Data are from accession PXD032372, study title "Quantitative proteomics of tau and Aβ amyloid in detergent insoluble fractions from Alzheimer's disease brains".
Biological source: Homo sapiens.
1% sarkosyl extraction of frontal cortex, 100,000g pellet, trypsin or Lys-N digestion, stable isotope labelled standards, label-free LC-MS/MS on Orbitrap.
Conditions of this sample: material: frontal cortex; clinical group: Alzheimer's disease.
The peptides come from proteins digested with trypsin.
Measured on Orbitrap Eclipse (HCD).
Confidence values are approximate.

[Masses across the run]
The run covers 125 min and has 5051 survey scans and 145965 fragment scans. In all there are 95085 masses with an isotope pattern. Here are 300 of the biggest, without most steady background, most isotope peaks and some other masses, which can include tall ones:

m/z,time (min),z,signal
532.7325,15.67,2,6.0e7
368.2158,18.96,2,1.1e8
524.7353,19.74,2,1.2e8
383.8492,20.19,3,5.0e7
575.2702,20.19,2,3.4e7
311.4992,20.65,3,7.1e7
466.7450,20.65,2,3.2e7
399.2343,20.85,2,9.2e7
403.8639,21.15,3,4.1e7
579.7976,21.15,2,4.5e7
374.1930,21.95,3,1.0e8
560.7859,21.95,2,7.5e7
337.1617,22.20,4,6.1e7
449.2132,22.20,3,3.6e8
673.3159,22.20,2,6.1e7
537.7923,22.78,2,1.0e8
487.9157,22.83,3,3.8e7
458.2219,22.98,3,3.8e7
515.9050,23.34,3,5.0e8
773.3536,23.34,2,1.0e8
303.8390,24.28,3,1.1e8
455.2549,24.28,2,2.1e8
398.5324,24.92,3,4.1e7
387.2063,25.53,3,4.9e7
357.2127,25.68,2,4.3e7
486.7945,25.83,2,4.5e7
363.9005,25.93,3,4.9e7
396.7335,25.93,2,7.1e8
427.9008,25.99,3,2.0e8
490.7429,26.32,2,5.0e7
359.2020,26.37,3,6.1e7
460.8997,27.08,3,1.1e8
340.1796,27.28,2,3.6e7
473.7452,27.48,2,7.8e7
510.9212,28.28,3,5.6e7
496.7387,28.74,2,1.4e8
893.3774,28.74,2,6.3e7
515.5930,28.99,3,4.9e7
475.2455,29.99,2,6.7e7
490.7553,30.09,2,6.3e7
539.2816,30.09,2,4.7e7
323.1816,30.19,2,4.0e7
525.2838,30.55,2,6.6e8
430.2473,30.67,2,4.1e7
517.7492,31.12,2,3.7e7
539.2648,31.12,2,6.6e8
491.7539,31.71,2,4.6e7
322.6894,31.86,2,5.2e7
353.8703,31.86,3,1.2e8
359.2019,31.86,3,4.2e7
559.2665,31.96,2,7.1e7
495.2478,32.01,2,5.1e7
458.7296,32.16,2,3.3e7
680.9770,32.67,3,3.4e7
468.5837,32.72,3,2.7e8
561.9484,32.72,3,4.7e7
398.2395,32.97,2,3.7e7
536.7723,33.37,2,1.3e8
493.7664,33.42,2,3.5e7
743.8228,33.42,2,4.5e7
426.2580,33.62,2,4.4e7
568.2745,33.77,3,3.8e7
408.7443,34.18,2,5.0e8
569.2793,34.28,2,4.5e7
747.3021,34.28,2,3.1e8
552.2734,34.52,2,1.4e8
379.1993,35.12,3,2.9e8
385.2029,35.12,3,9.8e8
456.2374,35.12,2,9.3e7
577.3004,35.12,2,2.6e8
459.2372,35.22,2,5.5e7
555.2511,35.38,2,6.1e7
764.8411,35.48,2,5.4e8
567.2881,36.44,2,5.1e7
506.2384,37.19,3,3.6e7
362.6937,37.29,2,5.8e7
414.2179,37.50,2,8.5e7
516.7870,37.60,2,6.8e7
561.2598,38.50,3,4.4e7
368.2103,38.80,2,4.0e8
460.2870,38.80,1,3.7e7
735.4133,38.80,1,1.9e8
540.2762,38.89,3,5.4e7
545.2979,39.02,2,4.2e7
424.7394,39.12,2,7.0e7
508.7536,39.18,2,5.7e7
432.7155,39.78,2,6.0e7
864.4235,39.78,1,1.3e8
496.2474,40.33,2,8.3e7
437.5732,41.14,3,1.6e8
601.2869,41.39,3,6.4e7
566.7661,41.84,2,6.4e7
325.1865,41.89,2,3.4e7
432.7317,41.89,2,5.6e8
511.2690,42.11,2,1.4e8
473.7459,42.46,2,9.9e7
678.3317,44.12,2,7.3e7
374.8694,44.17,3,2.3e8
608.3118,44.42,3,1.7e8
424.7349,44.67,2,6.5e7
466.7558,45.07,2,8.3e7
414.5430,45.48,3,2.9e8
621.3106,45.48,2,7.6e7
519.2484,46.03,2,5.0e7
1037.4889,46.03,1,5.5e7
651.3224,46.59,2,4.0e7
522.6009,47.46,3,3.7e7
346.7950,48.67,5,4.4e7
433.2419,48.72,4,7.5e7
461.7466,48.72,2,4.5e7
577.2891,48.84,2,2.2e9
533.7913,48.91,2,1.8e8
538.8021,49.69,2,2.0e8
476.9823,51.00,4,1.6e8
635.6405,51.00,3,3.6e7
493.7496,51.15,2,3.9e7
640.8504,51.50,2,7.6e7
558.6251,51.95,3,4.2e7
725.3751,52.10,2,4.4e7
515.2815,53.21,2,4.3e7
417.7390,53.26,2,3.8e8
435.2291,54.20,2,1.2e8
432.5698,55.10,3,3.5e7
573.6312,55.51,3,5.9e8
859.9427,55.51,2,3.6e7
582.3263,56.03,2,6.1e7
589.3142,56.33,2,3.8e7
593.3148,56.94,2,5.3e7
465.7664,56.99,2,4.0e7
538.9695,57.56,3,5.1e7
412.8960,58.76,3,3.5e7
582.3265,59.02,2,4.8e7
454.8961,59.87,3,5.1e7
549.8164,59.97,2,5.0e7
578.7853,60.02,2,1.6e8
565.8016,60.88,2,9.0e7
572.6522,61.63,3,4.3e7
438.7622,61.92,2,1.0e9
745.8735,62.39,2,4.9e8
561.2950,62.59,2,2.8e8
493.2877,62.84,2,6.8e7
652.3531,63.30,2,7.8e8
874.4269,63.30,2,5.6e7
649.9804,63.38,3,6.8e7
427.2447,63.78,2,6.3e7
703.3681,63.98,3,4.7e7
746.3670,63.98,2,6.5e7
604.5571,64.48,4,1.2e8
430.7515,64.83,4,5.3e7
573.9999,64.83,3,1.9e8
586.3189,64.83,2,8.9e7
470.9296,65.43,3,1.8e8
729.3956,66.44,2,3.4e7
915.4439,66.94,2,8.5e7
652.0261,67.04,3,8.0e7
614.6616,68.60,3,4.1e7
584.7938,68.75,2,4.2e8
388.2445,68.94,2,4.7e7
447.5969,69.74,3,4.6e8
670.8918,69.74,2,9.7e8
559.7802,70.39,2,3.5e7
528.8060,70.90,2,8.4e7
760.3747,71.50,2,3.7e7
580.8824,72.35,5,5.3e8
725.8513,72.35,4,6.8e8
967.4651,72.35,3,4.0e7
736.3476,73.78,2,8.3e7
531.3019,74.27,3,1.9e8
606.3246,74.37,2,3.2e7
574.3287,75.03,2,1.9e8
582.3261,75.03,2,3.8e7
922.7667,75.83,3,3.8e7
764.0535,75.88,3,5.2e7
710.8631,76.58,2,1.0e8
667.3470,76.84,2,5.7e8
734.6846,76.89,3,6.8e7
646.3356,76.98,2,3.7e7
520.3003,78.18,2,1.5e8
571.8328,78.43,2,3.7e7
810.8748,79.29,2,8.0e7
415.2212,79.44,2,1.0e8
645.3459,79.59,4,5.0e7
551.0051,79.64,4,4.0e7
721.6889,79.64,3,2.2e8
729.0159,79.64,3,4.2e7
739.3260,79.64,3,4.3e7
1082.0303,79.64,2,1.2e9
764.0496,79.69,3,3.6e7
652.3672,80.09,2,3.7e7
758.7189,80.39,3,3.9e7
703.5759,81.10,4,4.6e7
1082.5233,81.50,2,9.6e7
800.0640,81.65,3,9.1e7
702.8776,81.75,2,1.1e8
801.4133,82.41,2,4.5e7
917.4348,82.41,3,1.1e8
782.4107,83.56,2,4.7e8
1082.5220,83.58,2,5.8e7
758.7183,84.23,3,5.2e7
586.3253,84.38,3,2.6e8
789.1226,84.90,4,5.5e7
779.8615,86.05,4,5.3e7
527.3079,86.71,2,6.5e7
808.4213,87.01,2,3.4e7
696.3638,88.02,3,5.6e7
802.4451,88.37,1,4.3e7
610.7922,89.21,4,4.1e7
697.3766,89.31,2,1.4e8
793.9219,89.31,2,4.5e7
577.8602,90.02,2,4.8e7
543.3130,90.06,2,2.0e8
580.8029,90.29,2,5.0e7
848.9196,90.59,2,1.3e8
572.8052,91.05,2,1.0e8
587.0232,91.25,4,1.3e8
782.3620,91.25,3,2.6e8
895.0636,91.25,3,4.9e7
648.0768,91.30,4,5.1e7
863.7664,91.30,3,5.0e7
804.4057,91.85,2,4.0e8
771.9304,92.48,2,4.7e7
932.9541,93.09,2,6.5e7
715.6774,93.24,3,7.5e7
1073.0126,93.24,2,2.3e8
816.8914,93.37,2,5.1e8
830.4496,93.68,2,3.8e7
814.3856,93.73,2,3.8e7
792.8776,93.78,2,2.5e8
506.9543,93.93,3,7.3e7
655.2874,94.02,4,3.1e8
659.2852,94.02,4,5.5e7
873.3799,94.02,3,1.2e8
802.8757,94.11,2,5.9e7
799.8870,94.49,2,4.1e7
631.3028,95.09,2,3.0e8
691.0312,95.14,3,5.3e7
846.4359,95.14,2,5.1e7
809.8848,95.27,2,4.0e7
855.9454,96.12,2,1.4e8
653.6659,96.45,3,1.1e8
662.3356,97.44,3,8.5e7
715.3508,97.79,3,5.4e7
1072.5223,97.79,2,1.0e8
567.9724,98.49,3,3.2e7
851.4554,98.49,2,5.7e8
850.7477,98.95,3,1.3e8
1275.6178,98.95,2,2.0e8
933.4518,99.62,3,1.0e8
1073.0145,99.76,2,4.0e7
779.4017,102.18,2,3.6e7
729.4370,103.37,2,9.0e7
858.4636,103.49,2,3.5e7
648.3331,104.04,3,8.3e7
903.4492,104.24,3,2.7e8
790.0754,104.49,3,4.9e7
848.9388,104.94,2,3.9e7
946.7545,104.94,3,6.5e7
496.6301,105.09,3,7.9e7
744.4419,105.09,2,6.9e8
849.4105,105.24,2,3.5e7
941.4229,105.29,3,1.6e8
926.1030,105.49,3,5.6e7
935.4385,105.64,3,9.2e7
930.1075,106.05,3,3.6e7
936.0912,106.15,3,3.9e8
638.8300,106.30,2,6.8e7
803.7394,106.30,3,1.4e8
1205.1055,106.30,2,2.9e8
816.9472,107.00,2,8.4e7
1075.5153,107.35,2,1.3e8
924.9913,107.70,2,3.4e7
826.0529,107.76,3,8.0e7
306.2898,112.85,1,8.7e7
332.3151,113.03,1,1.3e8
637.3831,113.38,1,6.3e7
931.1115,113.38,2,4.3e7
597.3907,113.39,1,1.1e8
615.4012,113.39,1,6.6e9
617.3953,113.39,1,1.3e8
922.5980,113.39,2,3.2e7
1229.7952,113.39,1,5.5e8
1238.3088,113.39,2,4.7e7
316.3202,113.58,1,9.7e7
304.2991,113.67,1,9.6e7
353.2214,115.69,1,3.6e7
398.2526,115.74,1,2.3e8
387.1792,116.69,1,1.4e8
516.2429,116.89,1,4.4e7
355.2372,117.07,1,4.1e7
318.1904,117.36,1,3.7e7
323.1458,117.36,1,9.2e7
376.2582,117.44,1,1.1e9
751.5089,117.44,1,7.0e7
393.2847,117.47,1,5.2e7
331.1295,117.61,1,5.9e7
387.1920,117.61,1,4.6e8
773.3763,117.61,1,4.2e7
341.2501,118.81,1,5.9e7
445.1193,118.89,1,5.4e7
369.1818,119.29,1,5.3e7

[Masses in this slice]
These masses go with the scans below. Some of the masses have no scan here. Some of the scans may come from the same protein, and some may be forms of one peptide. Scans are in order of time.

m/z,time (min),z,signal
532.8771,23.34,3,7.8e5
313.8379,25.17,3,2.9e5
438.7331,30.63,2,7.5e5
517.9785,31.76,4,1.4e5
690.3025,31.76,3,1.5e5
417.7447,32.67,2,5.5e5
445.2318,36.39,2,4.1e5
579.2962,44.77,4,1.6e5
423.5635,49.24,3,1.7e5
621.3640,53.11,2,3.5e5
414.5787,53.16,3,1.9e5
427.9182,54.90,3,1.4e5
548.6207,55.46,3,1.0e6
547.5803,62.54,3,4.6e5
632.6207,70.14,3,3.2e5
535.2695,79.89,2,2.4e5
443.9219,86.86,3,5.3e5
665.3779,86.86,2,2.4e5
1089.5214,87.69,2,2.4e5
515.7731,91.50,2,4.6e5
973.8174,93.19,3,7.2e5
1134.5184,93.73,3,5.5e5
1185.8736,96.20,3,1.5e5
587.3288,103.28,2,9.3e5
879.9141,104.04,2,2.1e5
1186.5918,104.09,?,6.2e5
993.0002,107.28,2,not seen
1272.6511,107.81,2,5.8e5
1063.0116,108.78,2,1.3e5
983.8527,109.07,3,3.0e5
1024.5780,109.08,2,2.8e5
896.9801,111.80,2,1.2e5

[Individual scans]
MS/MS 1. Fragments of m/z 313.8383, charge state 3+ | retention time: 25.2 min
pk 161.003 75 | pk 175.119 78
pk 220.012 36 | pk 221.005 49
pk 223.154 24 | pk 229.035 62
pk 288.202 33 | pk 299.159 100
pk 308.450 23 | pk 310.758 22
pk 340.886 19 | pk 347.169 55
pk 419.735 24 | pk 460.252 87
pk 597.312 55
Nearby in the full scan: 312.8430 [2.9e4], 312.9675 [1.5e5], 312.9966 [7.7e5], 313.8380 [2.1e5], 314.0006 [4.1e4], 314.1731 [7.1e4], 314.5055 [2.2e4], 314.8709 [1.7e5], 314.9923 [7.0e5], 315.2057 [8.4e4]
Identified fragments: {"175.119": "y1", "299.159": "y5^2", "347.169": "y3", "419.735": "y8^2", "460.252": "y4", "597.312": "y5"}
Proposed peptides:
  TGAIHIGDR (confidence 99%)

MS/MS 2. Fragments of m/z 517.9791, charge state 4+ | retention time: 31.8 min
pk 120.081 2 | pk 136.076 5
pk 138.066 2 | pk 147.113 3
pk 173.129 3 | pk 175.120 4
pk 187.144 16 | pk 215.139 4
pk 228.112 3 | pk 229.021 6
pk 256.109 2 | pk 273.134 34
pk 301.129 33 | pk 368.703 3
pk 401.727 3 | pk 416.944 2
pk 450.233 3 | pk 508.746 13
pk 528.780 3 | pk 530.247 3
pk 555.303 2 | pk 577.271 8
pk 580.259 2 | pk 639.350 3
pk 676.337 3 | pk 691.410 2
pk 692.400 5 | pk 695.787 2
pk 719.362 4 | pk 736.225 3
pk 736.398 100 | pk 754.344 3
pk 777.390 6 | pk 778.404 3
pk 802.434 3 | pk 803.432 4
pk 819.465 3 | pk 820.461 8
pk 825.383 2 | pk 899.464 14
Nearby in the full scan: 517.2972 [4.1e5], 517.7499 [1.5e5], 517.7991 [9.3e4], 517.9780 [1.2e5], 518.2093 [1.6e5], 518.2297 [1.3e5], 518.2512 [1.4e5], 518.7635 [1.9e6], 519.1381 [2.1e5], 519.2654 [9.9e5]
Identified fragments: {"120.081": "F immonium", "136.076": "Y immonium", "175.120": "y1", "530.247": "y4", "580.259": "b4", "695.787": "y12^2", "754.344": "y6", "825.383": "y7"}
Proposed peptides:
  KC[Carbamidomethyl]QYVGNC[Carbamidomethyl]SFAHSPEER (confidence 90%)

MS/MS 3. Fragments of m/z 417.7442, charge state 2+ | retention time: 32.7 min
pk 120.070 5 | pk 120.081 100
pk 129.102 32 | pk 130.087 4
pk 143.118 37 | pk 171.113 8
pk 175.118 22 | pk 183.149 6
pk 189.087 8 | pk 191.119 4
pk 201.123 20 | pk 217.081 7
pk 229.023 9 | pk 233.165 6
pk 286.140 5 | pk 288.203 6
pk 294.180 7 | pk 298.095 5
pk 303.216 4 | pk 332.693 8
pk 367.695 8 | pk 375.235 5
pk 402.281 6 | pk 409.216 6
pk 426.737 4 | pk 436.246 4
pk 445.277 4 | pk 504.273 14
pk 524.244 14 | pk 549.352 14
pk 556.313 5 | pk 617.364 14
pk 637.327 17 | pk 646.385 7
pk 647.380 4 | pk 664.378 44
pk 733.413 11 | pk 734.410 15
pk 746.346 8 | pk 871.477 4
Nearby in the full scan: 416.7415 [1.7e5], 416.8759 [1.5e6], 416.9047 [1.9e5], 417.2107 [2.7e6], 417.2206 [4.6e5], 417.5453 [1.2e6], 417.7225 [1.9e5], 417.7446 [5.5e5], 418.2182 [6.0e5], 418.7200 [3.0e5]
Identified fragments: {"120.081": "F immonium", "143.118": "a2", "171.113": "b2", "175.118": "y1", "286.140": "b3", "303.216": "y2", "332.693": "y5^2", "402.281": "y3", "549.352": "y4", "664.378": "y5"}
Proposed peptides:
  GIDFVKR (confidence 98%)

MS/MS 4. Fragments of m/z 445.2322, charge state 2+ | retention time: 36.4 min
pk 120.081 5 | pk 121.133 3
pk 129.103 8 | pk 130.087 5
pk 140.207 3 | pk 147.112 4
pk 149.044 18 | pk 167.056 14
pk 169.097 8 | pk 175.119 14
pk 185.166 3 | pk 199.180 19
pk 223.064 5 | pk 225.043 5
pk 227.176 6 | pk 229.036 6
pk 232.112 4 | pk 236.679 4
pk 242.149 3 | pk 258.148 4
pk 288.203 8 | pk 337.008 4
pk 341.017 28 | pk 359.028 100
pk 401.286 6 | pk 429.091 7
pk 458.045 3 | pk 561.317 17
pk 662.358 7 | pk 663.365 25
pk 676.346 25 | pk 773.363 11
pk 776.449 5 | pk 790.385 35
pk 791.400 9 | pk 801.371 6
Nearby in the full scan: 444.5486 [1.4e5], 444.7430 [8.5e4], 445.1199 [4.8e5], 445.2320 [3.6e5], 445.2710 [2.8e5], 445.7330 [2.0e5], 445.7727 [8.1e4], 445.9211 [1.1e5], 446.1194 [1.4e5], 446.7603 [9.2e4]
Identified fragments: {"175.119": "y1", "288.203": "y2", "401.286": "y3", "561.317": "y4", "676.346": "y5", "773.363": "y6-17", "790.385": "y6"}
Proposed peptides:
  VNDC[Carbamidomethyl]ILR (confidence 99%)

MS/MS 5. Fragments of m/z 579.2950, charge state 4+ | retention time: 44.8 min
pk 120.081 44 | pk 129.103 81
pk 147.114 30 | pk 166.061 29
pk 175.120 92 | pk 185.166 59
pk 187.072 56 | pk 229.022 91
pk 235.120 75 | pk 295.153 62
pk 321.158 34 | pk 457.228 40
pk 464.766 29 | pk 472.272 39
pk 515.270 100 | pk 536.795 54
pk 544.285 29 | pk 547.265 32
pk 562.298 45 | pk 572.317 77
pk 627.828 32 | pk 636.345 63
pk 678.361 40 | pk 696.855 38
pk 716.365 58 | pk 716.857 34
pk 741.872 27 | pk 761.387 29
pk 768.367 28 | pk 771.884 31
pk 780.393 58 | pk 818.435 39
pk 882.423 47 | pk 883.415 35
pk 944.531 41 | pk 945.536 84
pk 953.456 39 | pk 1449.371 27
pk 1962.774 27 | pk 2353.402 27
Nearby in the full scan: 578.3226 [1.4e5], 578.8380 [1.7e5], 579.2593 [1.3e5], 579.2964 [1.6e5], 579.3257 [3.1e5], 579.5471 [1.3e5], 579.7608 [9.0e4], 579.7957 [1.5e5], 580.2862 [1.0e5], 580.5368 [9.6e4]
Identified fragments: {"120.081": "b2-18^2", "175.120": "y1", "472.272": "y8^2", "536.795": "y9^2", "572.317": "y10^2", "627.828": "y11-17^2", "636.345": "y11^2", "716.365": "y12^2", "771.884": "y13-17^2", "780.393": "y13^2"}
Proposed peptides:
  QKEQLQQC[Carbamidomethyl]QAEEEAGLLRR (confidence 90%)

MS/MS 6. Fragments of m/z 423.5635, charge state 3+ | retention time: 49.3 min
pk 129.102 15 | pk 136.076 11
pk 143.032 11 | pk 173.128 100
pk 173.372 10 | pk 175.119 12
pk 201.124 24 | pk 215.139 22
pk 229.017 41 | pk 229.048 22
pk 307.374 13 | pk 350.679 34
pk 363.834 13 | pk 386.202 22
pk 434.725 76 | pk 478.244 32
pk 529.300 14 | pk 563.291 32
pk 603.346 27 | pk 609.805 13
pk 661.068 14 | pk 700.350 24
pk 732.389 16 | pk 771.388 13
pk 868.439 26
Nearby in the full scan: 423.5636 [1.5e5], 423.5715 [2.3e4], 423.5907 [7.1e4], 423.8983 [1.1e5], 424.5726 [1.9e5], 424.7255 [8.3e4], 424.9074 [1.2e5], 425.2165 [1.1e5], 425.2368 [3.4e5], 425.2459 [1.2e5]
Identified fragments: {"173.128": "a2", "175.119": "y1", "201.124": "b2", "350.679": "y6^2", "386.202": "y7^2", "434.725": "y8^2", "478.244": "y9^2", "563.291": "y5", "700.350": "y6", "771.388": "y7", "868.439": "y8"}
Proposed peptides:
  SILSPAHFSGPR (confidence 99%)

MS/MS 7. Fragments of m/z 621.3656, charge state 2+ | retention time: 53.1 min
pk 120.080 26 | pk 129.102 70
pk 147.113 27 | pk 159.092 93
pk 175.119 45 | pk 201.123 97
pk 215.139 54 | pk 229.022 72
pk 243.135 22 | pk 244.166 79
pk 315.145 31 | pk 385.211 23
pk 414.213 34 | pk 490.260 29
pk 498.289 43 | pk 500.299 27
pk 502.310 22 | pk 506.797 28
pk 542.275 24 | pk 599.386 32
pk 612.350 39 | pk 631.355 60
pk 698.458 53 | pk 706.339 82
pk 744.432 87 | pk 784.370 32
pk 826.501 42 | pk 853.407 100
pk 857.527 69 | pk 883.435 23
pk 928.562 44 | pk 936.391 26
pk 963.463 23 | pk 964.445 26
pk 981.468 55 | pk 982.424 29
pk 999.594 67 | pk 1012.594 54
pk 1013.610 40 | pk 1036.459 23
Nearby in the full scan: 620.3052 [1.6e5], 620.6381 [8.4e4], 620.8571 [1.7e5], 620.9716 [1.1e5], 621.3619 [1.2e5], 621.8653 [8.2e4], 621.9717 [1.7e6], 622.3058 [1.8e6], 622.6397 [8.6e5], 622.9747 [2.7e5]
Identified fragments: {"175.119": "y1", "215.139": "a2", "243.135": "b2", "385.211": "b4", "498.289": "b5", "500.299": "y9^2", "502.310": "y4", "612.350": "precursor-18^2", "631.355": "y5", "744.432": "y6", "857.527": "y7", "928.562": "y8", "999.594": "y9"}
Proposed peptides:
  ELAALLEAQKR (confidence 99%)
Further peaks fit a co-eluting peptide: YHLQQNVQFSEDTVR (3+), giving b3 414.213, y4 490.260, b4 542.275, y6 706.339, b6 784.370, y7 853.407, y8 981.468

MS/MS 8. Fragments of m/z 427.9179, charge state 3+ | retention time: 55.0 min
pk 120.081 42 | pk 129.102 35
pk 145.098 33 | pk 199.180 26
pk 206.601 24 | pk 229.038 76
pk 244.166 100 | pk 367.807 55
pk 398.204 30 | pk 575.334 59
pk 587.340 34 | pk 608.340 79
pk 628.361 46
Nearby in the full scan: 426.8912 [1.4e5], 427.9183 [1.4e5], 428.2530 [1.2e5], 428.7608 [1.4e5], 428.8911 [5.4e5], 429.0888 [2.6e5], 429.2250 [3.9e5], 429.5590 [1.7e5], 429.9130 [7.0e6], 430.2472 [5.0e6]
Identified fragments: {"129.102": "y1-18", "398.204": "b4", "575.334": "y5", "608.340": "b6"}
Proposed peptides:
  KPGDPLVISDIK (confidence 90%)

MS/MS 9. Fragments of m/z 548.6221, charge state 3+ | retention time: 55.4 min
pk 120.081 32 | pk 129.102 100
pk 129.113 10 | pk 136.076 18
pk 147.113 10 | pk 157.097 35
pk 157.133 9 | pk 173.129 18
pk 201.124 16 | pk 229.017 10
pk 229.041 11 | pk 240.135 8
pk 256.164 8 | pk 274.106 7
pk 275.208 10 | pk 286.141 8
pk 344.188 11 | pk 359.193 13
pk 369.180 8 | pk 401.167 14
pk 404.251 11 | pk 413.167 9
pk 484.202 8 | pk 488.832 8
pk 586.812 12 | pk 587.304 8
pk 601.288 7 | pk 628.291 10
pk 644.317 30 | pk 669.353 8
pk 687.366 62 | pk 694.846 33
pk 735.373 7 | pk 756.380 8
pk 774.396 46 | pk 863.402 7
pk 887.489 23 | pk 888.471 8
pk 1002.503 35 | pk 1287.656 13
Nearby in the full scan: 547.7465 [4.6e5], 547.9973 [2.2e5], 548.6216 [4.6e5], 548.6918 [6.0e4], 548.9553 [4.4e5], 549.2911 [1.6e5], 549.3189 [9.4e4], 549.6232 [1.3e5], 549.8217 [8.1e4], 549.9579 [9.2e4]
Identified fragments: no assignments
Proposed peptides: unknown

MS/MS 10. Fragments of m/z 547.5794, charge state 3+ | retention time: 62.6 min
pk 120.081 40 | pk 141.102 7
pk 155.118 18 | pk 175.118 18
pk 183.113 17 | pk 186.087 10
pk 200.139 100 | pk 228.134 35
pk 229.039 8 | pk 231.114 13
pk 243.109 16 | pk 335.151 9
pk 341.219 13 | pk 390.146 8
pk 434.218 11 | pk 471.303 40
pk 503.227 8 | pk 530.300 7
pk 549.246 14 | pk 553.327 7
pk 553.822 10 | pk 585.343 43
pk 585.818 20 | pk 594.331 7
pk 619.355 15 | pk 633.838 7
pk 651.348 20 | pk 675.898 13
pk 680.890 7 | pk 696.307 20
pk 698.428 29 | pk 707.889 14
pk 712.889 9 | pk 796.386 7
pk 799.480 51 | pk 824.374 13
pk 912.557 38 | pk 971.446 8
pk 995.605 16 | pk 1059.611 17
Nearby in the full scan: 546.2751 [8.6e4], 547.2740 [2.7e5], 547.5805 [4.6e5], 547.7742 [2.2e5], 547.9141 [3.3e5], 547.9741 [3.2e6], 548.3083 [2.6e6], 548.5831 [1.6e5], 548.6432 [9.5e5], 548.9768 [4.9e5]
Identified fragments: {"120.081": "F immonium", "175.118": "y1", "335.151": "y2", "434.218": "y3", "549.246": "y4", "696.307": "y5", "824.374": "y6", "971.446": "y7"}
Proposed peptides:
  QFQEHFQFDVC[Carbamidomethyl]R (confidence 99%)

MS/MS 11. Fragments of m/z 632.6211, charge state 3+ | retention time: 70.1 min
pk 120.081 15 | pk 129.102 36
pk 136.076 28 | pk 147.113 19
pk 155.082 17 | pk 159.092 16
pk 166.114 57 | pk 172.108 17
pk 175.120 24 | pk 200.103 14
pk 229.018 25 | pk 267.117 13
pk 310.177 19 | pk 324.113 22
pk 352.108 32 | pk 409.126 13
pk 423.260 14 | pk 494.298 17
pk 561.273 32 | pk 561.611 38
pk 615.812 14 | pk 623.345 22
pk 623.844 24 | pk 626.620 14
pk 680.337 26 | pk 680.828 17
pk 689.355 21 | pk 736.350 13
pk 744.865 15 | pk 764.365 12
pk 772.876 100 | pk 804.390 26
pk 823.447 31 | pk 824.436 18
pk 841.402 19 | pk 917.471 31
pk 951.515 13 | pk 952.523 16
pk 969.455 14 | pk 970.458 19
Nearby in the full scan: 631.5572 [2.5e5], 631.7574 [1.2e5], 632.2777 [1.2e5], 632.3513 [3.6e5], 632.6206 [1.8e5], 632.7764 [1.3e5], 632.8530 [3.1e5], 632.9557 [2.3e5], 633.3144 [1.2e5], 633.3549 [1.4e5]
Identified fragments: {"159.092": "W immonium", "166.114": "y2^2", "175.120": "y1", "324.113": "a3", "352.108": "b3", "409.126": "b4", "561.273": "y13^3", "561.611": "y13^3 isotope", "615.812": "y9^2", "626.620": "precursor-18^3", "680.337": "y10^2", "764.365": "y12-17^2", "772.876": "y12^2", "841.402": "y13^2"}
Proposed peptides:
  C[Pyro-carbamidomethyl]AHGQEELNEWLDRR (confidence 75%)

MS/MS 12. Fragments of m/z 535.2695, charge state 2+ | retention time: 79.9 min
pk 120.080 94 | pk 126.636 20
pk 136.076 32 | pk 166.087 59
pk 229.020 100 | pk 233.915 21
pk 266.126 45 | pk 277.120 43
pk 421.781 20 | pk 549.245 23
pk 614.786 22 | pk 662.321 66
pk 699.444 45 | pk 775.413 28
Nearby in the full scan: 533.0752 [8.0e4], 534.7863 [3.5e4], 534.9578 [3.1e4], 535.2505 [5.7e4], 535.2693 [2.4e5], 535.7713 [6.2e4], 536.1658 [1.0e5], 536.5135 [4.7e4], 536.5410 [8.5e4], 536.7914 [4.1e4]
Identified fragments: {"120.080": "F immonium", "166.087": "y1", "266.126": "b2", "277.120": "y2-18", "549.245": "b5", "662.321": "b6", "775.413": "b7"}
Proposed peptides:
  HQPADLLEF (confidence 99%)

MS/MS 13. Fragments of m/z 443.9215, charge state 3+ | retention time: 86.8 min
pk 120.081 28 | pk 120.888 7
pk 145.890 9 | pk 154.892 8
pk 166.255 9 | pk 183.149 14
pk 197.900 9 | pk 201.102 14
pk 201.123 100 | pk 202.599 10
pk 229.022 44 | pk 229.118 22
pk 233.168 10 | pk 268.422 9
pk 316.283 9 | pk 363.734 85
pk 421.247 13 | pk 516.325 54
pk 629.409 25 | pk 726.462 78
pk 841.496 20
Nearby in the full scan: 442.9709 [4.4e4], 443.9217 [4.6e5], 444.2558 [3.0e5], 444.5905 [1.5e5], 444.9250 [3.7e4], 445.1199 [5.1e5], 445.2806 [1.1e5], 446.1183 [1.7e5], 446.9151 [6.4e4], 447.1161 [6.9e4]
Identified fragments: {"120.081": "F immonium", "201.123": "a2", "229.118": "b2", "363.734": "y7^2", "421.247": "y8^2", "516.325": "y5", "629.409": "y6", "726.462": "y7", "841.496": "y8"}
Proposed peptides:
  DLLFDPLGGVKR (confidence 90%)

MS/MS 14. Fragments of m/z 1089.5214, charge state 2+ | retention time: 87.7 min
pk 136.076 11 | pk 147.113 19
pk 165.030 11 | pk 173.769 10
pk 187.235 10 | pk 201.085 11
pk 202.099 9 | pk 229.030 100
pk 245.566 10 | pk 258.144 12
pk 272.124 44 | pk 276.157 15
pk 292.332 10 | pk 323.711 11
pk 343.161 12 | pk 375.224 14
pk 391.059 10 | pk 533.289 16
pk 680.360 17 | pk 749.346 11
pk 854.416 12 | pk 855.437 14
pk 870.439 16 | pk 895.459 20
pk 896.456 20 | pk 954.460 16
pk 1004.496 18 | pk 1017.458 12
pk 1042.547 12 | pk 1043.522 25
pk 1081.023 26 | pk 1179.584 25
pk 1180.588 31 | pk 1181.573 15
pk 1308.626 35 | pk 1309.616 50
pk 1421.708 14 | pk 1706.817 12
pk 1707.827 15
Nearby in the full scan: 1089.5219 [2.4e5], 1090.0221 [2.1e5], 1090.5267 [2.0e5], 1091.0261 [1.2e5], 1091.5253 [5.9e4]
Identified fragments: {"147.113": "y1", "258.144": "y2-18", "272.124": "b3", "276.157": "y2", "343.161": "b4", "375.224": "y3", "533.289": "y5", "680.360": "y6", "895.459": "y8", "896.456": "y8 isotope", "1081.023": "precursor-17^2", "1179.584": "y10", "1180.588": "y10 isotope", "1308.626": "y11", "1421.708": "y12", "1706.817": "y15", "1707.827": "y15 isotope"}
Proposed peptides:
  GDVAEGDLIEHFSQFGTVEK (confidence 99%)

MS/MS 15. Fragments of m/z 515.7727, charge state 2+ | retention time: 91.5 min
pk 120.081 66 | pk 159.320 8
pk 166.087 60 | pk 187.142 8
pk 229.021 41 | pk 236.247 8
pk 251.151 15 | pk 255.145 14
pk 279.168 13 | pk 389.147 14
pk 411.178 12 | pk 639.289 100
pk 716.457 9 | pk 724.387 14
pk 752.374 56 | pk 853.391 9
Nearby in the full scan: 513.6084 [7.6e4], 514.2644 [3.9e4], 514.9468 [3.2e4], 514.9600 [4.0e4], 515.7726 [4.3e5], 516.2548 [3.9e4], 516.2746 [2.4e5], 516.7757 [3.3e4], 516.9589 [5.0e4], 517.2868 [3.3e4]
Identified fragments: {"120.081": "F immonium", "166.087": "y1", "251.151": "b2", "279.168": "y2", "389.147": "int(C[Carbamidomethyl]LD)", "411.178": "b3", "639.289": "b5", "752.374": "b6"}
Proposed peptides:
  IHC[Carbamidomethyl]LDILF (confidence 99%)

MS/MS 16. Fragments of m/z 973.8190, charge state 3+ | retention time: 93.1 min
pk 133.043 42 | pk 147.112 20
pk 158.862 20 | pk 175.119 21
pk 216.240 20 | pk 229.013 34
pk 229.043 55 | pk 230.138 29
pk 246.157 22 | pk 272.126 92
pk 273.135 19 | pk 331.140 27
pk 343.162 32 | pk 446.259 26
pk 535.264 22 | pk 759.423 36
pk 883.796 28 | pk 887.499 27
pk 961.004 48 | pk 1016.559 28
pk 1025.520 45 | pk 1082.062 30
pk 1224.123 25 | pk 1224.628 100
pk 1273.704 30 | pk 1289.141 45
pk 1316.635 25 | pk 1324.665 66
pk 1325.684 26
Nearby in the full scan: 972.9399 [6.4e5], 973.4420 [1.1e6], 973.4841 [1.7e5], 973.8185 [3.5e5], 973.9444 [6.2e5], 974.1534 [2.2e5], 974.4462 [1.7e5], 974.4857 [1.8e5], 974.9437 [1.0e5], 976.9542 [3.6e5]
Compared with scan 14, this peptide measures about 741.41 Da heavier. The peaks in common include that scan's b3, b4 and y1.
Identified fragments: {"147.112": "y1", "272.126": "b3", "343.162": "b4", "446.259": "y4", "759.423": "y7", "961.004": "y17^2", "1016.559": "y9", "1025.520": "y18^2", "1082.062": "y19^2", "1224.628": "y22^2", "1273.704": "y12", "1289.141": "y23^2", "1324.665": "y24^2"}
Proposed peptides:
  GDVAEGDLIEHFSQ[Deamidated]FGTVEKAEIIADK (confidence 80%)

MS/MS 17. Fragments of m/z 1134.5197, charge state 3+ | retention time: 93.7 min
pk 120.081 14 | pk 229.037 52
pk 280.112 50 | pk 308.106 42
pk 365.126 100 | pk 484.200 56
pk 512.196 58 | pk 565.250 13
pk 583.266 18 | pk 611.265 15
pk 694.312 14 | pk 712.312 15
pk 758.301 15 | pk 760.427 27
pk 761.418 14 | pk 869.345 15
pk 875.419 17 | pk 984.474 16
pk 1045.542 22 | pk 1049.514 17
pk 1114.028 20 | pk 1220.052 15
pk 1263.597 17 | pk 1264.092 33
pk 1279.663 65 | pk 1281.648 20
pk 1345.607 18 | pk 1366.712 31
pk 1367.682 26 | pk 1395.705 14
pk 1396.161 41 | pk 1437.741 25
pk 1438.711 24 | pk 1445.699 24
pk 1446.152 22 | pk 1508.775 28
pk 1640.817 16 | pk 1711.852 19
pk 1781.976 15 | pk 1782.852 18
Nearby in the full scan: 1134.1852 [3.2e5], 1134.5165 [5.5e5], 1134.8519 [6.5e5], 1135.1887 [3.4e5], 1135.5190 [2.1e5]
Identified fragments: {"120.081": "F immonium", "280.112": "a2", "308.106": "b2", "365.126": "b3", "484.200": "a4", "512.196": "b4", "583.266": "a5", "611.265": "b5", "694.312": "b6-18", "712.312": "b6", "760.427": "y7", "984.474": "y20^2", "1045.542": "y10", "1264.092": "y25^2", "1279.663": "y12", "1345.607": "y26^2", "1366.712": "y13", "1396.161": "y27^2", "1437.741": "y14", "1445.699": "y28^2", "1508.775": "y15"}
Proposed peptides:
  C[Carbamidomethyl]FGFVTYSN[Deamidated]VEEADAAMAASPHAVDGNTVELK (confidence 45%)
  C[Carbamidomethyl]FGFVTYSNVEEADAAMAASPHAVDGNTVELK isolated at M+1 (confidence 30%)

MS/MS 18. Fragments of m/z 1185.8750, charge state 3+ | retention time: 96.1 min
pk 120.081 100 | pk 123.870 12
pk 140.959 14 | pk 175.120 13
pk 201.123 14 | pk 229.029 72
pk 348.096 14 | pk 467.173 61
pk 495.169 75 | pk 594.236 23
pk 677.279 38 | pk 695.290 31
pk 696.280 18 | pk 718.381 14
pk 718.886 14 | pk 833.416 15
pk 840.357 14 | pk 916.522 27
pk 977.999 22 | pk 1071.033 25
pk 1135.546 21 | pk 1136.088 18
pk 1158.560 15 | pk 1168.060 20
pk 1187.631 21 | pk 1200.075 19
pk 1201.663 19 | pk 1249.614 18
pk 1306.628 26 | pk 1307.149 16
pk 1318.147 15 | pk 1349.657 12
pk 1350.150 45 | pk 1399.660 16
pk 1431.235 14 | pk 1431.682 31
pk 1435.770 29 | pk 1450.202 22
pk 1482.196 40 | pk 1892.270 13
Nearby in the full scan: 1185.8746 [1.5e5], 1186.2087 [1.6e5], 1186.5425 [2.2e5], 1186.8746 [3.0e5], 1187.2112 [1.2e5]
Identified fragments: {"120.081": "F immonium", "175.120": "y1", "348.096": "b3", "467.173": "a4", "495.169": "b4", "594.236": "b5", "677.279": "b6-18", "695.290": "b6", "718.381": "y13^2", "718.886": "y13^2 isotope", "916.522": "y8", "1201.663": "y11", "1349.657": "y26^2", "1435.770": "y13"}
Proposed peptides:
  C[Pyro-carbamidomethyl]FGFVTYSNVEEADAAM[Oxidation]AASPHAVDGNTVELKR (confidence 40%)

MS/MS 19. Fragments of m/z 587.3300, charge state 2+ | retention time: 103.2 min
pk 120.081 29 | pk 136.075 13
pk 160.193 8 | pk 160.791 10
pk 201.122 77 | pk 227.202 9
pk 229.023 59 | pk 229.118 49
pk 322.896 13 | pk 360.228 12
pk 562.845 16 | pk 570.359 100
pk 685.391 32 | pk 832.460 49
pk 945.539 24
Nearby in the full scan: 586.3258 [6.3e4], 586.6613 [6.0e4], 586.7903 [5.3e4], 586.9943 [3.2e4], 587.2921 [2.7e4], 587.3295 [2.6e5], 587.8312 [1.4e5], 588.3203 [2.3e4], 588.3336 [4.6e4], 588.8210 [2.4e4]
Relative to scan 13, this peptide measures about 156.10 Da lighter. Shared peaks include that scan's b2. Moved by the same mass: scan 13's y5 to 360.228 (y4 here), y7 to 570.359 (y6 here), y8 to 685.391 (y7 here).
Identified fragments: {"120.081": "F immonium", "201.122": "a2", "229.118": "b2", "360.228": "y4", "570.359": "y6", "685.391": "y7", "832.460": "y8", "945.539": "y9"}
Proposed peptides:
  DLLFDPLGGVK (confidence 99%)

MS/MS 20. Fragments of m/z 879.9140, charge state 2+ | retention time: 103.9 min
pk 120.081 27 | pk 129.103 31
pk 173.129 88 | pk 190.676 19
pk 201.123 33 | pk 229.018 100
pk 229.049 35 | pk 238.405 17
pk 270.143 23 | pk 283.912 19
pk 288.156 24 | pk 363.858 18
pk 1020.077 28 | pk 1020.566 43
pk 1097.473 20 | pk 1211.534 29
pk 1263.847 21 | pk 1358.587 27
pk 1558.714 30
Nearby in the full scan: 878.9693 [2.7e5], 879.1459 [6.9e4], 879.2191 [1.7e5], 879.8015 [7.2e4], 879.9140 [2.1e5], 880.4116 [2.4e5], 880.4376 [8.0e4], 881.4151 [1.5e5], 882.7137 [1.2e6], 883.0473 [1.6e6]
Identified fragments: {"120.081": "F immonium", "129.103": "y1-18", "173.129": "a2", "201.123": "b2", "270.143": "b3-18", "288.156": "b3", "1097.473": "y8", "1211.534": "y9", "1358.587": "y10", "1558.714": "y12"}
Proposed peptides:
  TVSIFNWDEYIEDK (confidence 90%)

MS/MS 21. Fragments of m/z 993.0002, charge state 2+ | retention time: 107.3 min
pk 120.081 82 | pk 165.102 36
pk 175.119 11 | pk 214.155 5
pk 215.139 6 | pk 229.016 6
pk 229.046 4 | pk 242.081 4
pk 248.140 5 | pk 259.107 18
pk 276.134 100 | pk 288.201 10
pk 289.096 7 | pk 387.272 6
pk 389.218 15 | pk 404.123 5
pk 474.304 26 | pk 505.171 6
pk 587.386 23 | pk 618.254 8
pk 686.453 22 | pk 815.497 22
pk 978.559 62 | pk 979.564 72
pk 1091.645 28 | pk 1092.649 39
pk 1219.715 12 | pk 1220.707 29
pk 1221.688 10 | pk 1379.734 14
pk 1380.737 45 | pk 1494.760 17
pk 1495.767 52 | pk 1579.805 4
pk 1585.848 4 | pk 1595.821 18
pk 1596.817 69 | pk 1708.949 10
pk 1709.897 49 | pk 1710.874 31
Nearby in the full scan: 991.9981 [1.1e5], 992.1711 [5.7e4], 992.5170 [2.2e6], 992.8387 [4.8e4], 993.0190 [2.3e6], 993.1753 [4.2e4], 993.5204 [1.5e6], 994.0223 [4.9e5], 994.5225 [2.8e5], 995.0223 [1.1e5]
Identified fragments: {"120.081": "F immonium", "175.119": "y1", "215.139": "int(LT)", "248.140": "a2", "259.107": "b2-17", "276.134": "b2", "288.201": "y2", "387.272": "y3", "389.218": "b3", "474.304": "y4", "587.386": "y5", "686.453": "y6", "815.497": "y7", "978.559": "y8", "979.564": "y8 isotope", "1091.645": "y9", "1709.897": "y14"}
Proposed peptides:
  FQLTDC[Carbamidomethyl]Q[Deamidated]IYEVLSVIR (confidence 70%)
  FQLTDC[Carbamidomethyl]QIYEVLSVIR isolated at M+1 (confidence 10%)
A deamidated peptide is hard to tell from a heavier isotope of the unmodified one.

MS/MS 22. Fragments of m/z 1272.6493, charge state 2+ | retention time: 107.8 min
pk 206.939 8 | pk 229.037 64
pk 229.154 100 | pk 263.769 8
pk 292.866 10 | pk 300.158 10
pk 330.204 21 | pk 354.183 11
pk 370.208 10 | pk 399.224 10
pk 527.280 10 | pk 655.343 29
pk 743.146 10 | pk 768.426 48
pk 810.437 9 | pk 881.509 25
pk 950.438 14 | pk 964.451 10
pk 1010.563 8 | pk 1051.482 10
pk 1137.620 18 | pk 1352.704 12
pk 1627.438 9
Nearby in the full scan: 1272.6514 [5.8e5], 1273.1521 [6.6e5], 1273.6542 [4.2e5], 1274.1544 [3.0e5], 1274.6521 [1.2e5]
Identified fragments: no assignments
Proposed peptides: no peptide assigned

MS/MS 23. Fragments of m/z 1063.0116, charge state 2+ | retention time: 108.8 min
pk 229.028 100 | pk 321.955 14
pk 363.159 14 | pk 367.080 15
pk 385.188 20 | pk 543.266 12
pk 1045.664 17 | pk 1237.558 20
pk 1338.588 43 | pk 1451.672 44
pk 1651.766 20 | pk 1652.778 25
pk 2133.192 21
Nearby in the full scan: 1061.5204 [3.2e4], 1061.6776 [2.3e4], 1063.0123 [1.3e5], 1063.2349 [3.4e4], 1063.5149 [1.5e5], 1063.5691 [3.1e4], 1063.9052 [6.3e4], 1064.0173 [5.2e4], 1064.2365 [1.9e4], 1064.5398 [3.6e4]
Identified fragments: {"385.188": "b4-18", "543.266": "b6-18", "1237.558": "y10", "1338.588": "y11", "1451.672": "y12", "1651.766": "y14", "1652.778": "y14 isotope"}
Proposed peptides:
  AMSIASILTNTMEELEESR (confidence 60%)

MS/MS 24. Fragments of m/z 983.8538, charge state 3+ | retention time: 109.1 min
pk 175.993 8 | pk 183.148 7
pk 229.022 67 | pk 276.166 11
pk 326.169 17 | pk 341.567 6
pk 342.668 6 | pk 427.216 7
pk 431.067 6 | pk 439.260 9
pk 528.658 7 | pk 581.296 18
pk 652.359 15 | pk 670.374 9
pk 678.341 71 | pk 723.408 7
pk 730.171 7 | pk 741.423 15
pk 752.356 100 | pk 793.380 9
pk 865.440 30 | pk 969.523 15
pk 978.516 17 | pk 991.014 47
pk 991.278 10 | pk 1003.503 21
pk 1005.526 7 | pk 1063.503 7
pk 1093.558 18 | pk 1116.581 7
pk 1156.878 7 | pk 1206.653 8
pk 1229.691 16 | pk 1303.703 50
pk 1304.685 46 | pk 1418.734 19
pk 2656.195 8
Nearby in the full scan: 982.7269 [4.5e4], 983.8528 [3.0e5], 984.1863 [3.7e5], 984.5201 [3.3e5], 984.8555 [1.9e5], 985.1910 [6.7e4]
Identified fragments: {"276.166": "y2", "326.169": "int(LDP)", "427.216": "int(PTLD)", "581.296": "int(PGPTLD)", "652.359": "y11^2", "670.374": "b7", "723.408": "b8-18", "741.423": "b8", "752.356": "y6", "865.440": "y7", "969.523": "b10", "978.516": "y8", "991.014": "y18^2", "1093.558": "y9", "1206.653": "y10", "1303.703": "y11", "1418.734": "b15"}
Proposed peptides:
  LAASVLDALDPPGPTLDPLDLLPYSETR (confidence 90%)

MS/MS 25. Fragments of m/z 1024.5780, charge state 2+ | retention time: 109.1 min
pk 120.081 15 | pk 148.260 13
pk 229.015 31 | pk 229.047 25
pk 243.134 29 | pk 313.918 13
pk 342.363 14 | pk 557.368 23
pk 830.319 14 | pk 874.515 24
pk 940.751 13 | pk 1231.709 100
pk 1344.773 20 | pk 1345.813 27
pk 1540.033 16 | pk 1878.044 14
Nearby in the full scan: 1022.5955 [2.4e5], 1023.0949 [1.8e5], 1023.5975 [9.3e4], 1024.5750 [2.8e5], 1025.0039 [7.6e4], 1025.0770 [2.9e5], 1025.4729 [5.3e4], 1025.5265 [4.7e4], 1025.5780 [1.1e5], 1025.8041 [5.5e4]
Identified fragments: {"120.081": "F immonium", "243.134": "b2", "557.368": "y5", "874.515": "y8", "1231.709": "y11", "1344.773": "y12"}
Proposed peptides:
  ELFNSIIPLFGPYPSLLK (confidence 90%)

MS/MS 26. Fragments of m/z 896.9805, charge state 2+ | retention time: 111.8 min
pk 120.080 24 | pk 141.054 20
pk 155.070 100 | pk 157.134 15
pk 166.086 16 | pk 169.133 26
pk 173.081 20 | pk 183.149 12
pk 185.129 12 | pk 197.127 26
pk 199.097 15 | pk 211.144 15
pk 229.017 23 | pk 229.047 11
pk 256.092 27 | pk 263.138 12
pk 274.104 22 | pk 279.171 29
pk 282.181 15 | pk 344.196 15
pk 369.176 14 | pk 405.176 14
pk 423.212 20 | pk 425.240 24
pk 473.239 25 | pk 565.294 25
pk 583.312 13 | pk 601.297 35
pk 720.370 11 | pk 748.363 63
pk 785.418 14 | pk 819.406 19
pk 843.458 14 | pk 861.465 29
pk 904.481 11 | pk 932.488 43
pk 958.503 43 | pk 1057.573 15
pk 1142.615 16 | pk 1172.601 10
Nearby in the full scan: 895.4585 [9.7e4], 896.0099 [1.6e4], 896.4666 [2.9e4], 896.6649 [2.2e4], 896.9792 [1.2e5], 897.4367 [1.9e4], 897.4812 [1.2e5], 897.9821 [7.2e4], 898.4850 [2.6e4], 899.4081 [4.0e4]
Identified fragments: {"120.080": "F immonium", "157.134": "a2", "166.086": "y1", "185.129": "b2", "256.092": "int(DGT-18)", "274.104": "int(DGT)", "279.171": "y2", "282.181": "b3", "344.196": "int(PVF)", "405.176": "int(FEQ)", "425.240": "int(PLVD)", "473.239": "int(PVFE)", "583.312": "int(PLVDGT)", "601.297": "int(PVFEQ)", "748.363": "int(PVFEQF)", "785.418": "b7", "843.458": "y8-18", "861.465": "y8", "932.488": "b8", "1142.615": "b10"}
Proposed peptides:
  ALPVFEQFPLVDGTLF (confidence 90%)

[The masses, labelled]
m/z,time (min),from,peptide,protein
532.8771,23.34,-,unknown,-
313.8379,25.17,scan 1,TGAIHIGDR,GRIP1
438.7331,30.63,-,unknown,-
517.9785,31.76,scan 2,KC[Carbamidomethyl]QYVGNC[Carbamidomethyl]SFAHSPEER,ZC3H7B (or a close relative)
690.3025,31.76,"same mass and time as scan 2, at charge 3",KC[Carbamidomethyl]QYVGNC[Carbamidomethyl]SFAHSPEER,ZC3H7B (or a close relative)
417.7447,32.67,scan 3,GIDFVKR,SCN2A (or a close relative)
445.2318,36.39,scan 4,VNDC[Carbamidomethyl]ILR,DLG2 (or a close relative)
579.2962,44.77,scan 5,QKEQLQQC[Carbamidomethyl]QAEEEAGLLRR,TAOK2
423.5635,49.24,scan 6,SILSPAHFSGPR,HECA
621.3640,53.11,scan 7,ELAALLEAQKR,TAOK2
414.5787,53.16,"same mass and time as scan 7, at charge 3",ELAALLEAQKR,TAOK2
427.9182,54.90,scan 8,KPGDPLVISDIK,GRIP1
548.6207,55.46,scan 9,unknown,-
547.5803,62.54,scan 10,QFQEHFQFDVC[Carbamidomethyl]R,ZC3H7B
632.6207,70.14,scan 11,C[Pyro-carbamidomethyl]AHGQEELNEWLDRR (uncertain),"ZC3H7B, if the peptide is right"
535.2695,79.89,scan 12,HQPADLLEF,PRKAR2B
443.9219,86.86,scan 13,DLLFDPLGGVKR,ZC3H7B
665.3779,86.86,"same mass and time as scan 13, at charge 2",DLLFDPLGGVKR,ZC3H7B
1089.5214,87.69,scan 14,GDVAEGDLIEHFSQFGTVEK,HNRNPA0
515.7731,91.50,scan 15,IHC[Carbamidomethyl]LDILF,SCN2A (or a close relative)
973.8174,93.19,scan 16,GDVAEGDLIEHFSQ[Deamidated]FGTVEKAEIIADK (uncertain),"HNRNPA0, if the peptide is right"
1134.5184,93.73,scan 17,C[Carbamidomethyl]FGFVTYSN[Deamidated]VEEADAAMAASPHAVDGNTVELK (only a guess),"HNRNPA0, if the peptide is right"
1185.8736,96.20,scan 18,C[Pyro-carbamidomethyl]FGFVTYSNVEEADAAM[Oxidation]AASPHAVDGNTVELKR (only a guess),"HNRNPA0, if the peptide is right"
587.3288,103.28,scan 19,DLLFDPLGGVK,ZC3H7B
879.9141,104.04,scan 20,TVSIFNWDEYIEDK,SCN2A
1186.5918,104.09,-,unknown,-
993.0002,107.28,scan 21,FQLTDC[Carbamidomethyl]Q[Deamidated]IYEVLSVIR (uncertain),"DPYSL2, if the peptide is right"
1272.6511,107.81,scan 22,unknown,-
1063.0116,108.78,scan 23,AMSIASILTNTMEELEESR (uncertain),"SCN2A, if the peptide is right"
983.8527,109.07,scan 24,LAASVLDALDPPGPTLDPLDLLPYSETR,ZC3H7B
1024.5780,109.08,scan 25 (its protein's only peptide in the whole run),ELFNSIIPLFGPYPSLLK,DOCK4 (rests on one peptide)
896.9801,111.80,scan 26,ALPVFEQFPLVDGTLF,HECA

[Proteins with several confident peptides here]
- Scans 1 and 8: 2 peptides of Glutamate receptor-interacting protein 1 (GRIP1, Q9Y3R0). These scans cover residues 595-606 and 711-719 of its 1128 residues.
- Scans 2, 10, 13, 19 and 24: 5 peptides of Zinc finger CCCH domain-containing protein 7B (ZC3H7B, Q9UGR2). These scans cover residues 331-358, 523-534, 607-618 and 768-784 of its 977 residues. 1 of the peptides could also come from a close relative. Scan 11 may belong here too.
- Scans 3, 15 and 20: 3 peptides of Sodium channel protein type 2 subunit alpha (SCN2A, Q99250). These scans cover residues 310-323, 1013-1019 and 1852-1859 of its 2005 residues. 2 of the peptides could also come from a close relative. Scan 23 may belong here too.
- Scans 5 and 7: 2 peptides of Serine/threonine-protein kinase TAO2 (TAOK2, Q9UL54). These scans cover residues 575-585 and 616-634 of its 1235 residues.
- Scans 6 and 26: 2 peptides of Headcase protein homolog (HECA, Q9UBI9). These scans cover residues 278-289 and 404-419 of its 543 residues.